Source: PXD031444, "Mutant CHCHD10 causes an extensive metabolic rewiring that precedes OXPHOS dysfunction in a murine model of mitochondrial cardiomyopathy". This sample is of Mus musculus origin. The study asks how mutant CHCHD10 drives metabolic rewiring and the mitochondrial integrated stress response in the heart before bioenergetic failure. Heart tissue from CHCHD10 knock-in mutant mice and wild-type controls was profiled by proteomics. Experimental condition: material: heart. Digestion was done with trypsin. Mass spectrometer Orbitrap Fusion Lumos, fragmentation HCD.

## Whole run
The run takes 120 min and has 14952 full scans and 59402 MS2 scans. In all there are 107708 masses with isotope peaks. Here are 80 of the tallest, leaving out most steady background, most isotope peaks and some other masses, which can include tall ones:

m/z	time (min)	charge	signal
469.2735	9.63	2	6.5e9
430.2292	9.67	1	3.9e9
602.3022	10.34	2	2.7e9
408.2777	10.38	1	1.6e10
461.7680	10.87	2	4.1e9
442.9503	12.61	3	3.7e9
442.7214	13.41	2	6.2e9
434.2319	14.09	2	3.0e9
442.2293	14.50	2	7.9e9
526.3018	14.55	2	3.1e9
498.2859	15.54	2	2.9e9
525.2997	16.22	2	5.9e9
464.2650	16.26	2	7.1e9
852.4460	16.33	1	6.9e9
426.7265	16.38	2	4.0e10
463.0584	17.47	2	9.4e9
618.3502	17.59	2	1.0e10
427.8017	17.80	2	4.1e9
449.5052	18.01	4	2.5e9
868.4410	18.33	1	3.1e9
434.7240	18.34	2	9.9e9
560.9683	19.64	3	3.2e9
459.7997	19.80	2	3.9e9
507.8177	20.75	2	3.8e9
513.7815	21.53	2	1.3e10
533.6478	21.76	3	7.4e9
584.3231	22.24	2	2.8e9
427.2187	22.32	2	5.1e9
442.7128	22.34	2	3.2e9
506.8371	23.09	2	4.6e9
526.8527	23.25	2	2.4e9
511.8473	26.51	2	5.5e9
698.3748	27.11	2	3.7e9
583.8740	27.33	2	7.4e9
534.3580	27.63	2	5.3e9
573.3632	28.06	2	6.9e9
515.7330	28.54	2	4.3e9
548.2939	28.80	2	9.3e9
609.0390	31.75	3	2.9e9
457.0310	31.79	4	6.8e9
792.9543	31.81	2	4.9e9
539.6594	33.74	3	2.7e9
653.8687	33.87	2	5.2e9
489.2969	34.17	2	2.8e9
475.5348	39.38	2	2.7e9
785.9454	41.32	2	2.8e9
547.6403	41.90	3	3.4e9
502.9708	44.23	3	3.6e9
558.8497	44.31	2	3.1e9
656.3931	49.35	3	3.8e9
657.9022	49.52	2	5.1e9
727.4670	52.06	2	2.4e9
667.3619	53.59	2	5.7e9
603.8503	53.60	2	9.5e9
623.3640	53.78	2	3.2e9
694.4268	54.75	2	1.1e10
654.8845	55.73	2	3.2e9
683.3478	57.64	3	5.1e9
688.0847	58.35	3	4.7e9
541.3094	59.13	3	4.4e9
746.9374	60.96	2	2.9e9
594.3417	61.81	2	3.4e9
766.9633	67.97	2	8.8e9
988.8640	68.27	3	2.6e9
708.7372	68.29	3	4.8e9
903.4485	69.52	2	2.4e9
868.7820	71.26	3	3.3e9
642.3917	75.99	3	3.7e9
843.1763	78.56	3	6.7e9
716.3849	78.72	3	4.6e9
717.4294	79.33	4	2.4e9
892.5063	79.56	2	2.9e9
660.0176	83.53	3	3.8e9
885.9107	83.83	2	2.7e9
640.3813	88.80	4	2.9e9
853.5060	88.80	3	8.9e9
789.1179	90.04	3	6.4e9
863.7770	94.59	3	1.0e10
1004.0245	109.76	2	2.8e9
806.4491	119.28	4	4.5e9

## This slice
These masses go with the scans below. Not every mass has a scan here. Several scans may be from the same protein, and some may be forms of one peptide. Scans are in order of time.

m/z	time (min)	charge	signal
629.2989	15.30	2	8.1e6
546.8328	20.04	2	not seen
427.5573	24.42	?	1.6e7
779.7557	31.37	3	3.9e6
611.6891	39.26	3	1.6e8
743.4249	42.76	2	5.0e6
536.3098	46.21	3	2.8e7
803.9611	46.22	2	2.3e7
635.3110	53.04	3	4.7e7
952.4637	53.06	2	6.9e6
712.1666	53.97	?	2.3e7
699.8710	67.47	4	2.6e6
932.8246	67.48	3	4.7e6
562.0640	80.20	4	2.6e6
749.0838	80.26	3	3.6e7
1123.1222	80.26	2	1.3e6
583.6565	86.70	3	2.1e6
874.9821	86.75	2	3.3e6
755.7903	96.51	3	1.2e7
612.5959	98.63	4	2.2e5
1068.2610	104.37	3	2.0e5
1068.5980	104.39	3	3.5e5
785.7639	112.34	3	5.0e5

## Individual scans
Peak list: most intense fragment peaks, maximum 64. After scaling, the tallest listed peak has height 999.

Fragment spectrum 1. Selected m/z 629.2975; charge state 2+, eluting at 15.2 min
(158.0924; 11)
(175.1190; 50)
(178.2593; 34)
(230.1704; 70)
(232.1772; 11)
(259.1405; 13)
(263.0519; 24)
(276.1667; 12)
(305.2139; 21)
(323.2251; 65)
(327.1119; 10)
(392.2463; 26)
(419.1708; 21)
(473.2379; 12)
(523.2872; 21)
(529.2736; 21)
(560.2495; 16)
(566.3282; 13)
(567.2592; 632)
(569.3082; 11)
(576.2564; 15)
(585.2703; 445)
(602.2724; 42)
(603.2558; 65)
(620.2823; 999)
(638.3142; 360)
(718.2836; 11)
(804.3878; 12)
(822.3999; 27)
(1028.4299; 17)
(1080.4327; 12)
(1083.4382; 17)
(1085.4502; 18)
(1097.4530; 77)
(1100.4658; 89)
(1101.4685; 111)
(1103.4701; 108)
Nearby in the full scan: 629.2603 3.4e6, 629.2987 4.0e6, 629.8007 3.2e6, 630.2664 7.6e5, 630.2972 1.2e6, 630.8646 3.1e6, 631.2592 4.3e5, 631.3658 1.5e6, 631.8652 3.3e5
Annotation:
175.12: y1 +R
276.17: y2 +T
620.28: y5 +PSC[Carbamidomethyl]
392.25: b1 +[TMTpro]-S
523.29: b2 +M
638.31: b3 +D
822.40: b5 +PS
158.09: y1-NH3
259.14: y2-NH3
419.17: y3-NH3
602.27: y5-H2O
603.26: y5-NH3
718.28: y6-NH3
804.39: b5-H2O
305.21: whole tag
Top candidate: [TMTpro]-SMDPSC[Carbamidomethyl]TR (99%)

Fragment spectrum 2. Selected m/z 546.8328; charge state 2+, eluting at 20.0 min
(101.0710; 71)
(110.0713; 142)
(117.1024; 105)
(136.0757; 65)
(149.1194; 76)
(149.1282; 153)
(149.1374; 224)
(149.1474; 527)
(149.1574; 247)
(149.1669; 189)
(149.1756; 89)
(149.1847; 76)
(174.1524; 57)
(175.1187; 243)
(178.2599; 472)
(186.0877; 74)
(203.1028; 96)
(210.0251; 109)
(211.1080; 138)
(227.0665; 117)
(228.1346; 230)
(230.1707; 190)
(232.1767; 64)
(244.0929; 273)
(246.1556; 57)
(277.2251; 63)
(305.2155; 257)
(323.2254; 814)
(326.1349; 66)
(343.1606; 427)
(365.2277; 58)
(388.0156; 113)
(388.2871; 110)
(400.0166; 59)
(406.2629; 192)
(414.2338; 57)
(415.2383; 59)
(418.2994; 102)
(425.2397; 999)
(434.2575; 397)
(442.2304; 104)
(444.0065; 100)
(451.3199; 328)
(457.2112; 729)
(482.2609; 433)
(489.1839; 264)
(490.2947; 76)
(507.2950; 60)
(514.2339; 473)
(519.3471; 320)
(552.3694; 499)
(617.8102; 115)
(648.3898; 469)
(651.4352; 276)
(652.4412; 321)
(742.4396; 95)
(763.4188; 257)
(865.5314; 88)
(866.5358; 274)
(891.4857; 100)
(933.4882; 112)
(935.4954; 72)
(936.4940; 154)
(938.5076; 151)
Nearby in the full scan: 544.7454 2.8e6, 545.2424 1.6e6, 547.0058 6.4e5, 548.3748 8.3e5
Annotation:
451.32: y1 +K[TMTpro]
552.37: y2 +T
651.44: y3 +V
865.53: y5 +DV
228.13: b2 +VQ
343.16: b3 +D
442.23: b4 +V
211.11: b2-NH3
326.13: b3-NH3
414.23: a4
101.07: Imm-Q
305.22: whole tag
Top candidate: VQDVVTK[TMTpro] (98%)

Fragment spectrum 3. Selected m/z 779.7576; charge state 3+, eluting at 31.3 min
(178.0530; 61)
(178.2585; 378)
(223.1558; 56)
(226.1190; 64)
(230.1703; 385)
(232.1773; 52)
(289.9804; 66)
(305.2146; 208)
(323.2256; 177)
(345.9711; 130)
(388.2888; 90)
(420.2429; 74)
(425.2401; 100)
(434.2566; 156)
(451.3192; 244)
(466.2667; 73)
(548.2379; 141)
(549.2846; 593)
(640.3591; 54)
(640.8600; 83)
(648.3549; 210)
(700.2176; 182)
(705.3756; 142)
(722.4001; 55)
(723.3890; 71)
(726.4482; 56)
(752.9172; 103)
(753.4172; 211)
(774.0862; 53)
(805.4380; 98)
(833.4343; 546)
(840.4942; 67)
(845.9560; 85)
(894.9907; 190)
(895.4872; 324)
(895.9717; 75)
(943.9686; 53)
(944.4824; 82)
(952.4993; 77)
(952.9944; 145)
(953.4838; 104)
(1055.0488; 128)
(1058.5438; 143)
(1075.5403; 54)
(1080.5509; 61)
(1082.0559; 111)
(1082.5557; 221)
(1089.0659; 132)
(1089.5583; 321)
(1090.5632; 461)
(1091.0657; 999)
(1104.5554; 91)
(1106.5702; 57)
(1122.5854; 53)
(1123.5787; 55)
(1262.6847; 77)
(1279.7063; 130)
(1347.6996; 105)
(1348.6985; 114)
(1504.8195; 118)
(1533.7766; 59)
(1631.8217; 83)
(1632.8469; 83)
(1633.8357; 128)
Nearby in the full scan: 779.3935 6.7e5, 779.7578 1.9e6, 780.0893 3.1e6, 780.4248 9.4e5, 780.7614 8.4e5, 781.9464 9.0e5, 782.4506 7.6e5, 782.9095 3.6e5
Annotation:
451.32: y1 +K[TMTpro]
726.45: y3 +FQ
840.49: y4 +N
1279.71: y8
640.36: y8++
1504.82: y10 +PQ
752.92: y10++
894.99: y13++ +VGQ
952.50: y14++ +D
434.26: b1 +[TMTpro]-E
549.28: b2 +D
648.35: b3 +V
705.38: b4 +G
833.43: b5 +Q
1058.54: b7 +PQ
943.97: b14++
1262.68: y8-NH3
805.44: a5
774.09: parent-NH3+++
305.21: whole tag
640.86: y8++ isotope
895.49: y13++ isotope
952.99: y14++ isotope
Top candidate: [TMTpro]-EDVGQPQPGRENFQK[TMTpro] (99%)

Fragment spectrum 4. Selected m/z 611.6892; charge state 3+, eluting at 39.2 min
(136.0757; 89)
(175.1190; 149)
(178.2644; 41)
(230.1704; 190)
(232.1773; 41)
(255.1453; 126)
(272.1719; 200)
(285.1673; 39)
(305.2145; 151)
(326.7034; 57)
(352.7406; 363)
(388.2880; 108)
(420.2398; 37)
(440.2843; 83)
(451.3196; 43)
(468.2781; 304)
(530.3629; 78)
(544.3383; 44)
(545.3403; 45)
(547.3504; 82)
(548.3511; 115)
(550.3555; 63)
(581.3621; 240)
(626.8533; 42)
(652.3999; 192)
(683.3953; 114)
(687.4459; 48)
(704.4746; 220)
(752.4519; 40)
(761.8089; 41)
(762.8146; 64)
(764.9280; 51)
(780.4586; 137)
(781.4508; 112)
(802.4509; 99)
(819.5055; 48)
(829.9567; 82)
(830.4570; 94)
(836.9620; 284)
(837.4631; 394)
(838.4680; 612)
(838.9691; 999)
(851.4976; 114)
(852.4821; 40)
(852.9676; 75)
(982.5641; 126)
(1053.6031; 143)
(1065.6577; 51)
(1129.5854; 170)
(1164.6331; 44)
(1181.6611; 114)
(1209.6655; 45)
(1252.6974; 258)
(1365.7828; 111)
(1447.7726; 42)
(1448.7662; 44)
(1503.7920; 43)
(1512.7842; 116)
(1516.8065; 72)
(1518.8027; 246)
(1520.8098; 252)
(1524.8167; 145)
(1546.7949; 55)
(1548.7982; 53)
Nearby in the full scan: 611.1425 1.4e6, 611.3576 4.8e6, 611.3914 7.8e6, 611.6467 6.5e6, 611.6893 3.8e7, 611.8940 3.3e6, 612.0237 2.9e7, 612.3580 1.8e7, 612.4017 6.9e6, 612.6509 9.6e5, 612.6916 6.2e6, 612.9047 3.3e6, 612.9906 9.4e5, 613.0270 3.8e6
Annotation:
175.12: y1 +R
272.17: y2 +P
704.47: y3 +K[TMTpro]
352.74: y3++
819.51: y4 +D
982.56: y5 +Y
1053.60: y6 +A
1181.66: y7 +Q
1252.70: y8 +A
626.85: y8++
1365.78: y9 +I
683.40: y9++
468.28: b1 +[TMTpro]-Y
581.36: b2 +I
652.40: b3 +A
780.46: b4 +Q
851.50: b5 +A
1129.59: b7 +YD
781.45: b8++ +K[TMTpro]
255.15: y2-NH3
687.45: y3-NH3
1164.63: y7-NH3
440.28: a1
530.36: int(K[TMTpro]P)
136.08: Imm-Y
305.21: whole tag
Top candidate: [TMTpro]-YIAQAYDK[TMTpro]PR (99%)

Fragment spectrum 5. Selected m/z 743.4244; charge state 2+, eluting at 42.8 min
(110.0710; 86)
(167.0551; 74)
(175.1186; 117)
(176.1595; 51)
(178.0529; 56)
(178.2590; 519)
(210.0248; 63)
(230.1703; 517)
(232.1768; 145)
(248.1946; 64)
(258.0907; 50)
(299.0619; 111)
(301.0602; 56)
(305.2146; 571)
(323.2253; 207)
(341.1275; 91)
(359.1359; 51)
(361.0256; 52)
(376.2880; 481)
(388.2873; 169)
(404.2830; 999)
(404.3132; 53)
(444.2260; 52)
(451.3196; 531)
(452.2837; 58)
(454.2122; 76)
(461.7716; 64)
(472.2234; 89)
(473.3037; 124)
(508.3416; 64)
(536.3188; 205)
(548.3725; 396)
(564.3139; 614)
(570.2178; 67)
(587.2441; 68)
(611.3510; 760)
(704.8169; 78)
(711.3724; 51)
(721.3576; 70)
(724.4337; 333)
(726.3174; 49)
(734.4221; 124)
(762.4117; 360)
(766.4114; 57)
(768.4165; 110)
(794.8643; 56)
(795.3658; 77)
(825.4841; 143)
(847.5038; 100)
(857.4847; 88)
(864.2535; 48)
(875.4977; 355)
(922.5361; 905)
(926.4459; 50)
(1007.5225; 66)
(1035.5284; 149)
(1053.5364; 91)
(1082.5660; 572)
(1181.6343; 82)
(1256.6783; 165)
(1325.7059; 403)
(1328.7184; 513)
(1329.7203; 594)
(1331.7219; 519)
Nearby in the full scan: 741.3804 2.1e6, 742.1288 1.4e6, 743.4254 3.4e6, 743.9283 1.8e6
Annotation:
451.32: y1 +K[TMTpro]
611.35: y2 +C[Carbamidomethyl]
724.43: y3 +I
825.48: y4 +T
922.54: y5 +P
461.77: y5++
1082.57: y6 +C[Carbamidomethyl]
404.28: b1 +[TMTpro]-V
564.31: b2 +C[Carbamidomethyl]
762.41: b4 +PT
875.50: b5 +I
1035.53: b6 +C[Carbamidomethyl]
857.48: b5-H2O
376.29: a1
536.32: a2
847.50: a5
734.42: parent-H2O++
258.09: int(C[Carbamidomethyl]P)
341.13: int(C[Carbamidomethyl]PT-H2O)
359.14: int(C[Carbamidomethyl]PT)
472.22: int(C[Carbamidomethyl]PTI)
305.21: whole tag
Top candidate: [TMTpro]-VC[Carbamidomethyl]PTIC[Carbamidomethyl]K[TMTpro] (99%)

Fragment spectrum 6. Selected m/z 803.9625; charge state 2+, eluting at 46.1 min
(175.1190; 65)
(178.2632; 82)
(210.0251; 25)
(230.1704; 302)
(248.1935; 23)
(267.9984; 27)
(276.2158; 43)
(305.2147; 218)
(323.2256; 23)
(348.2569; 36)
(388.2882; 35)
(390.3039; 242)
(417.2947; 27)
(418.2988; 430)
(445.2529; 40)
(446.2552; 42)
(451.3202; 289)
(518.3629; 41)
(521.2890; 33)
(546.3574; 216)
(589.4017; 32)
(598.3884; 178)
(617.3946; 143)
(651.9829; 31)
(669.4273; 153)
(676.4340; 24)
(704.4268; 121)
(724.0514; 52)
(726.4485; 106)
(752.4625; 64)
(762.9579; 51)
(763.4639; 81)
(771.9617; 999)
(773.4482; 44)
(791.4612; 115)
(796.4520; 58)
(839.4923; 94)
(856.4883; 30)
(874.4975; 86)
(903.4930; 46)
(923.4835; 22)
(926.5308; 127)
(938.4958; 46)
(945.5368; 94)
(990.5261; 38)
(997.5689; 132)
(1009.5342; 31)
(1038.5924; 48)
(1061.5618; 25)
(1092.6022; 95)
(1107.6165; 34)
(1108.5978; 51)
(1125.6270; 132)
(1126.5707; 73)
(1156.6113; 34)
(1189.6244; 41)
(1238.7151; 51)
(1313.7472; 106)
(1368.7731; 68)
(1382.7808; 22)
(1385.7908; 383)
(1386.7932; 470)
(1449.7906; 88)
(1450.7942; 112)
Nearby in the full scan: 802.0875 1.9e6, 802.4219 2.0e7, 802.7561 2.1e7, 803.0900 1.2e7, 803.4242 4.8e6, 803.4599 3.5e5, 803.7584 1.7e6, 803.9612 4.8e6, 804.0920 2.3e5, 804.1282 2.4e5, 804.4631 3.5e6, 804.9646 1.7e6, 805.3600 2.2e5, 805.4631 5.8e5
Annotation:
451.32: y1 +K[TMTpro]
598.39: y2 +F
669.43: y3 +A
903.49: y5 +SM[Oxidation]
990.53: y6 +S
1061.56: y7 +A
1189.62: y8 +Q
418.30: b1 +[TMTpro]-I
546.36: b2 +Q
617.39: b3 +A
704.43: b4 +S
791.46: b5 +S
938.50: b6 +M[Oxidation]
1009.53: b7 +A
752.46: y4-CH4SO
839.49: y5-CH4SO
926.53: y6-CH4SO
997.57: y7-CH4SO
1125.63: y8-CH4SO
773.45: b5-H2O
874.50: b6-CH4SO
945.54: b7-CH4SO
1092.60: b8-CH4SO
390.30: a1
518.36: a2
589.40: a3
676.43: a4
763.46: a5
771.96: parent-CH4SO++
305.21: whole tag
Top candidate: [TMTpro]-IQASSM[Oxidation]AFK[TMTpro] (99%)

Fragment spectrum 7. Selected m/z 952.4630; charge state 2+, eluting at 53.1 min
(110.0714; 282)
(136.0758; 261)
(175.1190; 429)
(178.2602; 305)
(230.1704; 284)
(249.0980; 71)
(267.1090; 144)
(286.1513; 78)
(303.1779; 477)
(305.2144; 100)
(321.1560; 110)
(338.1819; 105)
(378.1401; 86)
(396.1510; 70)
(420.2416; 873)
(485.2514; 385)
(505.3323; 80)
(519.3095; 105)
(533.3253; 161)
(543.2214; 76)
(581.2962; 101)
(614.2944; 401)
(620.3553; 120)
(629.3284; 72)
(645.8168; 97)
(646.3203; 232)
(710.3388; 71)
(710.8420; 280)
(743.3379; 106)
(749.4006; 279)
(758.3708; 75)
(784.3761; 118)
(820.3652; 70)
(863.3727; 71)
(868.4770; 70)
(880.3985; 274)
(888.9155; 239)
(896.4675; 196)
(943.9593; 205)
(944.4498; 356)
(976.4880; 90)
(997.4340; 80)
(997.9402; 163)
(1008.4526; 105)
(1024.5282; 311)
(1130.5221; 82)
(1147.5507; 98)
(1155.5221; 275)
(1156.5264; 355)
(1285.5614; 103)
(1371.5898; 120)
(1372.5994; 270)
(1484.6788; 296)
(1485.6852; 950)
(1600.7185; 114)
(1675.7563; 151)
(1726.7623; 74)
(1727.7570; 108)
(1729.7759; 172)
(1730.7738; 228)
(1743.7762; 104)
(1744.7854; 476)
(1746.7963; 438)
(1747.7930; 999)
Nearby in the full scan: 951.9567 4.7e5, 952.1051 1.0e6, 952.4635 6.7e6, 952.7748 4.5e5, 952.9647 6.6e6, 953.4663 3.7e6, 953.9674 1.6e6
Annotation:
175.12: y1 +R
338.18: y2 +Y
485.25: y3 +F
614.29: y4 +E
743.34: y5 +E
880.40: y6 +H
1008.45: y7 +Q
1155.52: y8 +F
1371.59: y10 +SE
1484.68: y11 +I
420.24: b1 +[TMTpro]-D
533.33: b2 +I
620.36: b3 +S
749.40: b4 +E
896.47: b5 +F
1024.53: b6 +Q
581.30: b7++ +H
645.82: b8++ +E
710.34: b9++ +E
321.16: y2-NH3
863.37: y6-NH3
505.33: a2
868.48: a5
249.10: int(HE-H2O)
267.11: int(HE)
378.14: int(HEE-H2O)
396.15: int(HEE)
543.22: int(HEEF)
110.07: Imm-H
136.08: Imm-Y
305.21: whole tag
1156.53: y8 isotope
Top candidate: [TMTpro]-DISEFQHEEFYR (99%)

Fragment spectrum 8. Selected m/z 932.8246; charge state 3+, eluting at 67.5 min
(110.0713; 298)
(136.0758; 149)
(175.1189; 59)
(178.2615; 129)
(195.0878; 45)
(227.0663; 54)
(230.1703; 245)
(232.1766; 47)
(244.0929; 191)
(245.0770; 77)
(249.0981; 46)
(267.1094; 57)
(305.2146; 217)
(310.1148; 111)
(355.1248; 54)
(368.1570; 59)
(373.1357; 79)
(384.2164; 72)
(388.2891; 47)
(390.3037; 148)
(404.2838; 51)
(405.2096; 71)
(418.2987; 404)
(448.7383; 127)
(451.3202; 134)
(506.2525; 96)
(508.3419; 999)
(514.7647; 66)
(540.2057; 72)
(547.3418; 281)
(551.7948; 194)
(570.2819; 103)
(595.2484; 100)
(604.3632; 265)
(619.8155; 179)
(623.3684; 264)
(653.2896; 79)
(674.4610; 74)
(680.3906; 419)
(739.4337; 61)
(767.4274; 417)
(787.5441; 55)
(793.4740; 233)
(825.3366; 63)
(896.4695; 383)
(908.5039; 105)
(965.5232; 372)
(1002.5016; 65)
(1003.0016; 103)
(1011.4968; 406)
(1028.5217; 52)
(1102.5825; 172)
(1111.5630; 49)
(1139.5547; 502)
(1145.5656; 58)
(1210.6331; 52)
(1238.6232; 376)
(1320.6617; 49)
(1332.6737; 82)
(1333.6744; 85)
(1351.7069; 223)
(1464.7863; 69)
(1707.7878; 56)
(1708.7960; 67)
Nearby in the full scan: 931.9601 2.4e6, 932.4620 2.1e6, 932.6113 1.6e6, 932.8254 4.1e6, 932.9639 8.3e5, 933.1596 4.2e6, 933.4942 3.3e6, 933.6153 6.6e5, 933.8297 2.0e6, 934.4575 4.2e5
Annotation:
451.32: y1 +K[TMTpro]
508.34: y2 +G
623.37: y3 +N[Deamidated]
680.39: y4 +G
793.47: y5 +L
908.50: y6 +D
965.52: y7 +G
1102.58: y8 +H
551.79: y8++
1332.67: y10 +TE
418.30: b1 +[TMTpro]-I
547.34: b2 +E
604.36: b3 +G
767.43: b4 +Y
896.47: b5 +E
1011.50: b6 +D
1139.55: b7 +Q
1238.62: b8 +V
1351.71: b9 +L
1464.79: b10 +I
1002.50: b15++
390.30: a1
739.43: a4
1111.56: a7
1210.63: a8
195.09: int(HG)
227.07: int(ED-H2O)
244.09: int(DQ)
245.08: int(ED)
249.10: int(EH-H2O)
267.11: int(EH)
310.11: int(HGD)
355.12: int(EDQ-H2O)
368.16: int(TEH)
373.14: int(EDQ)
110.07: Imm-H
136.08: Imm-Y
305.21: whole tag
1003.00: b15++ isotope
1333.67: y10 isotope
Top candidate: [TMTpro]-IEGYEDQVLITEHGDLGN[Deamidated]GK[TMTpro] (99%)

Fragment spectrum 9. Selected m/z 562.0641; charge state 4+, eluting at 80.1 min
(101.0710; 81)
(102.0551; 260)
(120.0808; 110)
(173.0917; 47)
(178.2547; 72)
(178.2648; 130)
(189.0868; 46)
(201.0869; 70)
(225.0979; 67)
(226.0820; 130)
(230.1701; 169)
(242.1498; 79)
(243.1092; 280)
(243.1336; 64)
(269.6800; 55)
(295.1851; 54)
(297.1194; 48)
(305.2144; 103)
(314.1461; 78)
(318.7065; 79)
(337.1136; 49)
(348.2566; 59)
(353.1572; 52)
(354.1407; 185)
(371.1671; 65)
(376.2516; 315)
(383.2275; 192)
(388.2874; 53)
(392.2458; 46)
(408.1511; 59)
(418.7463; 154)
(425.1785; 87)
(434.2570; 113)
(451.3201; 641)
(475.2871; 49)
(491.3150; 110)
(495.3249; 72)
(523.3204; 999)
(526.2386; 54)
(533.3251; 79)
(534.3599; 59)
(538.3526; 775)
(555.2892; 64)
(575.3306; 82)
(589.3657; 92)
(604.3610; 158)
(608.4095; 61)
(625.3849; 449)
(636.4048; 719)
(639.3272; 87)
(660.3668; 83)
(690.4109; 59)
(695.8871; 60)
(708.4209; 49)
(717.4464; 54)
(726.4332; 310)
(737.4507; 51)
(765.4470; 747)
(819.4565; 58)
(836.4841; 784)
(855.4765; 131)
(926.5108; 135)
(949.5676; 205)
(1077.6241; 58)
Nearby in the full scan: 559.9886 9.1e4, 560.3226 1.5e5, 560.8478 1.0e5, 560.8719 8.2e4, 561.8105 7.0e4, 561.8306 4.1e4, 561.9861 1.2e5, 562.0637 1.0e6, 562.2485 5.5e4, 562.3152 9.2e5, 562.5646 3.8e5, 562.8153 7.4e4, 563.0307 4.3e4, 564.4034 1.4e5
Annotation:
451.32: y1 +K[TMTpro]
538.35: y2 +S
269.68: y2++
625.38: y3 +S
726.43: y4 +T
855.48: y5 +E
926.51: y6 +A
376.25: b1 +[TMTpro]-A
523.32: b2 +F
636.40: b3 +L
765.45: b4 +E
836.48: b5 +A
949.57: b6 +L
1077.62: b7 +Q
708.42: y4-H2O
348.26: a1
495.32: a2
608.41: a3
737.45: a4
173.09: int(EA-CO)
189.09: int(TS)
201.09: int(EA)
242.15: int(LQ)
243.11: int(QN)
243.13: int(LE)
314.15: int(NQA)
371.17: int(QNQ)
101.07: Imm-Q
102.06: Imm-E
120.08: Imm-F
305.21: whole tag
Top candidate: [TMTpro]-AFLEALQNQAETSSK[TMTpro] (99%)

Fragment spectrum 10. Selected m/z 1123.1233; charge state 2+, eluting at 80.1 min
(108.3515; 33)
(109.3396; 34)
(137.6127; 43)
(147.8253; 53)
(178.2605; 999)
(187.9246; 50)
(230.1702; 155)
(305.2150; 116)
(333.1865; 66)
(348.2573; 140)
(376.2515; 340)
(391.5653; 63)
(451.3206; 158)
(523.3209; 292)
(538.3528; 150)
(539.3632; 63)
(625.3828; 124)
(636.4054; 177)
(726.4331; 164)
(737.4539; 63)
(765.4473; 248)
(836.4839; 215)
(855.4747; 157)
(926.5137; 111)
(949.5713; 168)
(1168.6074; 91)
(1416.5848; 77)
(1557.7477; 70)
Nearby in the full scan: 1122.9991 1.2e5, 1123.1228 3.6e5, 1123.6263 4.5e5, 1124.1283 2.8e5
The same neutral mass as scan 9, at another charge and at about the same time. Shared peaks include that scan's b5, b6, y1, y2, y3, y4, y5 and y6.
Annotation:
451.32: y1 +K[TMTpro]
538.35: y2 +S
625.38: y3 +S
726.43: y4 +T
855.47: y5 +E
926.51: y6 +A
1168.61: y8 +NQ
376.25: b1 +[TMTpro]-A
523.32: b2 +F
636.41: b3 +L
765.45: b4 +E
836.48: b5 +A
949.57: b6 +L
348.26: a1
737.45: a4
305.22: whole tag
Top candidate: [TMTpro]-AFLEALQNQAETSSK[TMTpro] (99%)

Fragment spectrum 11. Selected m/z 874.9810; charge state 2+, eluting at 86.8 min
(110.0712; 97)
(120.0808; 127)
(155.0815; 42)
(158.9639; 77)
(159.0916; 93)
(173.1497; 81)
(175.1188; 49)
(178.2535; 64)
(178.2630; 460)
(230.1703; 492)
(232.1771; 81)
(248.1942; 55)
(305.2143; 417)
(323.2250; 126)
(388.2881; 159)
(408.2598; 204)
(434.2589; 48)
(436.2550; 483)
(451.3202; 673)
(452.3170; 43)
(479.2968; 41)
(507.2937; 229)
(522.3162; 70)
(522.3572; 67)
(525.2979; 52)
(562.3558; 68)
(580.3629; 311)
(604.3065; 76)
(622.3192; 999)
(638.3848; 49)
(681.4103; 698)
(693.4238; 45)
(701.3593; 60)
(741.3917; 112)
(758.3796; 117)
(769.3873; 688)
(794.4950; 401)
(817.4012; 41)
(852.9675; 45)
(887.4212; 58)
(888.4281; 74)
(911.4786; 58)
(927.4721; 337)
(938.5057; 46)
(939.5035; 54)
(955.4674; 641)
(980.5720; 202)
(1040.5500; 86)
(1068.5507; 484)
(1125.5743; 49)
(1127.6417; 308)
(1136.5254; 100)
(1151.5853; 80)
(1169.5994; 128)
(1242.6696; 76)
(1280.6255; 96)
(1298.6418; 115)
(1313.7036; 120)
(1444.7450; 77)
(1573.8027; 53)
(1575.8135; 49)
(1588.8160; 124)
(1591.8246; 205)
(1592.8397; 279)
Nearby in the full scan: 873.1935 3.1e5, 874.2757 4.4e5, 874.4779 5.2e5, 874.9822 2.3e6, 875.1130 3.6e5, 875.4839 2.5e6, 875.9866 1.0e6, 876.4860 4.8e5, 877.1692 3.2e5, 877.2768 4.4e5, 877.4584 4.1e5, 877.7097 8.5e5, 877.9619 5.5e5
Annotation:
451.32: y1 +K[TMTpro]
580.36: y2 +E
681.41: y3 +T
794.50: y4 +L
980.57: y5 +W
1127.64: y6 +F
1242.67: y7 +D
1313.70: y8 +A
436.26: b1 +[TMTpro]-M
507.29: b2 +A
622.32: b3 +D
769.39: b4 +F
955.47: b5 +W
1068.55: b6 +L
1169.60: b7 +T
1298.64: b8 +E
562.36: y2-H2O
604.31: b3-H2O
1151.59: b7-H2O
1280.63: b8-H2O
408.26: a1
479.30: a2
741.39: a4
927.47: a5
1040.55: a6
120.08: Imm-F
159.09: Imm-W
305.21: whole tag
Top candidate: [TMTpro]-MADFWLTEK[TMTpro] (99%)

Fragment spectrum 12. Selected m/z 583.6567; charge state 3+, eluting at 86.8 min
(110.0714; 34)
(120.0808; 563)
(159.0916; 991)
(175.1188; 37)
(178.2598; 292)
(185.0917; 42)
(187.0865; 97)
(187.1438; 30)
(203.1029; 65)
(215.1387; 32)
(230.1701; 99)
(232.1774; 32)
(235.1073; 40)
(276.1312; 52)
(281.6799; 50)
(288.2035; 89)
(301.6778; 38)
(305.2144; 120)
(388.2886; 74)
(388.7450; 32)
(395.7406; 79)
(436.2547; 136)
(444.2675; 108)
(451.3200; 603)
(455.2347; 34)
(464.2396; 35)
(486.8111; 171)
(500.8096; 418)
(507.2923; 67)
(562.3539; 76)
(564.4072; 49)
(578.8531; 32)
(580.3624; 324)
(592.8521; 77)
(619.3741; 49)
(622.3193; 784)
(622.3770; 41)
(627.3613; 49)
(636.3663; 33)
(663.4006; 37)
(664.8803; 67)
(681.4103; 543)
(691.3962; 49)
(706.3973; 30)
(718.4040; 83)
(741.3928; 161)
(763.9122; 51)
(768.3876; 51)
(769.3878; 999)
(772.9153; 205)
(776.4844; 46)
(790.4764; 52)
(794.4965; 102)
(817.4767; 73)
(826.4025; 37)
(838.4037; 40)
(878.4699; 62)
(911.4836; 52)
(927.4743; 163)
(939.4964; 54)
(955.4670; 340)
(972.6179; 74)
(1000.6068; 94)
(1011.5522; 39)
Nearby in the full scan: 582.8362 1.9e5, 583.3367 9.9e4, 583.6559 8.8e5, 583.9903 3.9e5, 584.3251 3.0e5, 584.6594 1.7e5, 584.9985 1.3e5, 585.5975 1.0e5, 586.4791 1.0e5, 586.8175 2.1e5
The same neutral mass as scan 11, in a different charge state and at about the same time. Recurring here: scan 11's b2, b3, b4, b5, y1, y2, y3 and y4.
Annotation:
451.32: y1 +K[TMTpro]
580.36: y2 +E
681.41: y3 +T
794.50: y4 +L
436.25: b1 +[TMTpro]-M
507.29: b2 +A
622.32: b3 +D
769.39: b4 +F
955.47: b5 +W
562.35: y2-H2O
281.68: y2-H2O++
663.40: y3-H2O
776.48: y4-H2O
388.75: y4-H2O++
741.39: a4
927.47: a5
187.14: int(LT-CO)
215.14: int(LT)
120.08: Imm-F
159.09: Imm-W
305.21: whole tag
Top candidate: [TMTpro]-MADFWLTEK[TMTpro] (99%)

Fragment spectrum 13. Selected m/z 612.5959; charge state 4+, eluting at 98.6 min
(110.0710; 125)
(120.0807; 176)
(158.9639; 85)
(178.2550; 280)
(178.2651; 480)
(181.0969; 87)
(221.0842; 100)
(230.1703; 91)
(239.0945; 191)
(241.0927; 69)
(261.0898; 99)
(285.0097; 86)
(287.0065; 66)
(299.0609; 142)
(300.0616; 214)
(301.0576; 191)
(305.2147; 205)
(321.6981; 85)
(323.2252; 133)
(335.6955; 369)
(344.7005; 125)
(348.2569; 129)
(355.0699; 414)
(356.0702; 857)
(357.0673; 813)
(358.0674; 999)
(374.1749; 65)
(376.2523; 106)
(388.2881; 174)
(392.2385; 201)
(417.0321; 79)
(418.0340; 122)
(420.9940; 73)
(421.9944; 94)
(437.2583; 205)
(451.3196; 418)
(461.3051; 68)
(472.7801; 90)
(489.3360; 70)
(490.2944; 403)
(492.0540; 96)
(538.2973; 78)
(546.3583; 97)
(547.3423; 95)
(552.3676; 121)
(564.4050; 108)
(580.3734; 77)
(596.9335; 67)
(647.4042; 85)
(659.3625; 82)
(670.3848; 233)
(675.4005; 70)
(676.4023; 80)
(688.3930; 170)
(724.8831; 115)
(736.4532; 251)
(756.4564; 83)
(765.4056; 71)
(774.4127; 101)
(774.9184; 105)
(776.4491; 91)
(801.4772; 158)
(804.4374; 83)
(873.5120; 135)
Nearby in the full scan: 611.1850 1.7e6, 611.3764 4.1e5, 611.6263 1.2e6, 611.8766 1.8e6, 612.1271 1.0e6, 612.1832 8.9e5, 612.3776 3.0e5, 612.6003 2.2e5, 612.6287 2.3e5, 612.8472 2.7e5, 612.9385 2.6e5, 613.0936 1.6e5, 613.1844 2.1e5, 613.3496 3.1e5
Annotation:
451.32: y1 +K[TMTpro]
564.41: y2 +L
736.45: y4 +GD
873.51: y5 +H
437.26: y5++
472.78: y6++ +A
538.30: y7++ +M
659.36: y9++ +EL
724.88: y10++ +M
774.41: y11++ +V
490.29: b2 +[TMTpro]-GQ
688.39: b4 +PT
801.48: b5 +L
765.41: y11-H2O++
670.38: b4-H2O
374.17: int(MEL)
110.07: Imm-H
305.21: whole tag
774.92: y11++ isotope
Top candidate: [TMTpro]-GQPTLVVMELMAHGDLK[TMTpro] (99%)

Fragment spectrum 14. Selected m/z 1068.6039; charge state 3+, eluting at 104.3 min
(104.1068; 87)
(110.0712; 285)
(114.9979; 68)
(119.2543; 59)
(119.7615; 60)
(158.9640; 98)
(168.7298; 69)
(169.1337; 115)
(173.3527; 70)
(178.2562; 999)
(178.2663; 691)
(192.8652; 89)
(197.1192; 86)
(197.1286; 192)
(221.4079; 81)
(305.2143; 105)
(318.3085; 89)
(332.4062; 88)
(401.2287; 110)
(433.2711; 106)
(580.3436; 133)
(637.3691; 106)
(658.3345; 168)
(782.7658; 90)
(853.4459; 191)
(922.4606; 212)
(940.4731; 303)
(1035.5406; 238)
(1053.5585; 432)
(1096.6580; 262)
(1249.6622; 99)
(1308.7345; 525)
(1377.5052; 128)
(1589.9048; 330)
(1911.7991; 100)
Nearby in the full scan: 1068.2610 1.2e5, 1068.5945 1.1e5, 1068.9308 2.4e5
Annotation:
658.33: y6
1096.66: y10
1308.73: y12 +PD
1589.90: y15 +PAL
433.27: b1 +[TMTpro]-Q
580.34: b2 +F
637.37: b3 +G
853.45: b5 +ES
940.47: b6 +S
1053.56: b7 +I
1249.66: b9 +PV
922.46: b6-H2O
1035.54: b7-H2O
169.13: int(PV-CO)
197.13: int(PV)
110.07: Imm-H
305.21: whole tag
Top candidate: [TMTpro]-QFGESSIPVVQHPALPDVLLIPMTGPR with an M+1 precursor (90%)

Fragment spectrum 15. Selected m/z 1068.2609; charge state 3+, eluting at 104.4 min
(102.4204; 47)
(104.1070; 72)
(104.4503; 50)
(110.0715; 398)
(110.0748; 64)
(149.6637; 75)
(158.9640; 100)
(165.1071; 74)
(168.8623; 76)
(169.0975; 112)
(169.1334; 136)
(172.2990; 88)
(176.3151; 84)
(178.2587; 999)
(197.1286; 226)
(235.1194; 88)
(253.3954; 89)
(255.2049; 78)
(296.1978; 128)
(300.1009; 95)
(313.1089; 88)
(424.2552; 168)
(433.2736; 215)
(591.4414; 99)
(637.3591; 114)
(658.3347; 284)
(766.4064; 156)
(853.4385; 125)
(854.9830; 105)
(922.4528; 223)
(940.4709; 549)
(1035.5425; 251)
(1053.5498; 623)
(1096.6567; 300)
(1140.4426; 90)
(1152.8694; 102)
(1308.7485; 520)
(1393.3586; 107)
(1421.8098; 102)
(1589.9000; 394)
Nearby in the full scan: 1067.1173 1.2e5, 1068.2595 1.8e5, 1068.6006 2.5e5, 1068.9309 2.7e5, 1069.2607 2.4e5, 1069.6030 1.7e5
Annotation:
658.33: y6
1096.66: y10
1421.81: y13 +LPD
1589.90: y15 +PA
433.27: b1 +[TMTpro]-Q
637.36: b3 +FG
766.41: b4 +E
853.44: b5 +S
940.47: b6 +S
1053.55: b7 +I
854.98: y16-H2O++
922.45: b6-H2O
1035.54: b7-H2O
169.10: int(PA)
169.13: int(PV-CO)
197.13: int(PV)
235.12: int(HP)
296.20: int(PVV)
424.26: int(PVVQ)
110.07: Imm-H
Top candidate: [TMTpro]-QFGESSIPVVQHPALPDVLLIPMTGPR (90%)

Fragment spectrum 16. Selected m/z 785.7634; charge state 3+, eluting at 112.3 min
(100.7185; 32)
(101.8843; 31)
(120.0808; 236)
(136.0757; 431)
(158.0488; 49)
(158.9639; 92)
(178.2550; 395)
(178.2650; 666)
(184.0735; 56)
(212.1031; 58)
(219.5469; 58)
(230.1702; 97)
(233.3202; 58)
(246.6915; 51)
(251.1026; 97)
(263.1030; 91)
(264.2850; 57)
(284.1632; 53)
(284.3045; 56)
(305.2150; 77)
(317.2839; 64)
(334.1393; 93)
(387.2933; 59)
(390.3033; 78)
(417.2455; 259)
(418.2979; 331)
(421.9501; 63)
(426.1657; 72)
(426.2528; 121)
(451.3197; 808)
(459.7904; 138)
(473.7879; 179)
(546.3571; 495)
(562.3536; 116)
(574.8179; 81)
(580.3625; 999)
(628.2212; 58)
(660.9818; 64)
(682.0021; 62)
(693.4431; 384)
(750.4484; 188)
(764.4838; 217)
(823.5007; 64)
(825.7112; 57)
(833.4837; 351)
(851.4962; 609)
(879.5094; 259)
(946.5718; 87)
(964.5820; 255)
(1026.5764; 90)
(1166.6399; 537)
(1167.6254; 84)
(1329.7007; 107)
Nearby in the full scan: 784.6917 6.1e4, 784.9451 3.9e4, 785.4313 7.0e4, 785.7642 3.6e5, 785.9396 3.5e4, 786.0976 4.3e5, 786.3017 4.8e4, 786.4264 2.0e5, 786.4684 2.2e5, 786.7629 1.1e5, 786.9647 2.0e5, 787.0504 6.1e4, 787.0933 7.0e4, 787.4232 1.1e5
Annotation:
451.32: y1 +K[TMTpro]
580.36: y2 +E
693.44: y3 +L
764.48: y4 +A
879.51: y5 +D
1026.58: y6 +F
418.30: b1 +[TMTpro]-I
546.36: b2 +Q
750.45: b4 +FG
851.50: b5 +T
964.58: b6 +L
1166.64: b8 +SD
1329.70: b9 +Y
562.35: y2-H2O
833.48: b5-H2O
946.57: b6-H2O
390.30: a1
823.50: a5
263.10: int(FD)
334.14: int(FDA)
426.17: int(DYF)
120.08: Imm-F
136.08: Imm-Y
305.22: whole tag
Top candidate: [TMTpro]-IQFGTLSDYFDALEK[TMTpro] (99%)

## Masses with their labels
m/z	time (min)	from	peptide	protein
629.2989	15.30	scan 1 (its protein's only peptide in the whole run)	[TMTpro]-SMDPSC[Carbamidomethyl]TR	Myadm (rests on one peptide)
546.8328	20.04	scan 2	VQDVVTK[TMTpro]	Trap1
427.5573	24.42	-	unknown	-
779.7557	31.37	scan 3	[TMTpro]-EDVGQPQPGRENFQK[TMTpro]	Tagln2
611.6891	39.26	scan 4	[TMTpro]-YIAQAYDK[TMTpro]PR	Trap1
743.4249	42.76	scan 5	[TMTpro]-VC[Carbamidomethyl]PTIC[Carbamidomethyl]K[TMTpro]	Insr
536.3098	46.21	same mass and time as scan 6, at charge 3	[TMTpro]-IQASSM[Oxidation]AFK[TMTpro]	Tagln2
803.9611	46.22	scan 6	[TMTpro]-IQASSM[Oxidation]AFK[TMTpro]	Tagln2
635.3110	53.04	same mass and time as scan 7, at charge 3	[TMTpro]-DISEFQHEEFYR	Trap1
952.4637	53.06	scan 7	[TMTpro]-DISEFQHEEFYR	Trap1
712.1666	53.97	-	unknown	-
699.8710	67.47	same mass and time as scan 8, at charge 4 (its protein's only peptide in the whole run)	[TMTpro]-IEGYEDQVLITEHGDLGN[Deamidated]GK[TMTpro]	Capza2 (rests on one peptide)
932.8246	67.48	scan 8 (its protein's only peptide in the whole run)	[TMTpro]-IEGYEDQVLITEHGDLGN[Deamidated]GK[TMTpro]	Capza2 (rests on one peptide)
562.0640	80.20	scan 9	[TMTpro]-AFLEALQNQAETSSK[TMTpro]	Trap1
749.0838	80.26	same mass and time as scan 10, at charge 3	[TMTpro]-AFLEALQNQAETSSK[TMTpro]	Trap1
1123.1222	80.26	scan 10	[TMTpro]-AFLEALQNQAETSSK[TMTpro]	Trap1
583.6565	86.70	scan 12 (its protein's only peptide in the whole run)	[TMTpro]-MADFWLTEK[TMTpro]	Mrpl17 (rests on one peptide)
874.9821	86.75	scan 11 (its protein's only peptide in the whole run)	[TMTpro]-MADFWLTEK[TMTpro]	Mrpl17 (rests on one peptide)
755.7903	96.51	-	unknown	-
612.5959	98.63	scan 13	[TMTpro]-GQPTLVVMELMAHGDLK[TMTpro]	Insr
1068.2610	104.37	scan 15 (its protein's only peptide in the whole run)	[TMTpro]-QFGESSIPVVQHPALPDVLLIPMTGPR	Nsun6 (rests on one peptide)
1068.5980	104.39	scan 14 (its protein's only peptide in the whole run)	[TMTpro]-QFGESSIPVVQHPALPDVLLIPMTGPR with an M+1 precursor	Nsun6 (rests on one peptide)
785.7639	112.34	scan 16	[TMTpro]-IQFGTLSDYFDALEK[TMTpro]	Man2a1

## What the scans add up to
- Scans 2, 4, 7, 9 and 10: 4 peptides of Heat shock protein 75 kDa, mitochondrial (Trap1, Q9CQN1). These scans cover residues 184-198, 272-278 and 307-328 of its 706 residues.
- Scans 3 and 6: 2 peptides of Transgelin-2 (Tagln2, Q9WVA4). These scans cover residues 40-54 and 80-88 of its 199 residues.
- Scans 5 and 13: 2 peptides of Insulin receptor (Insr, P15208). These scans cover residues 218-224 and 1086-1102 of its 1372 residues.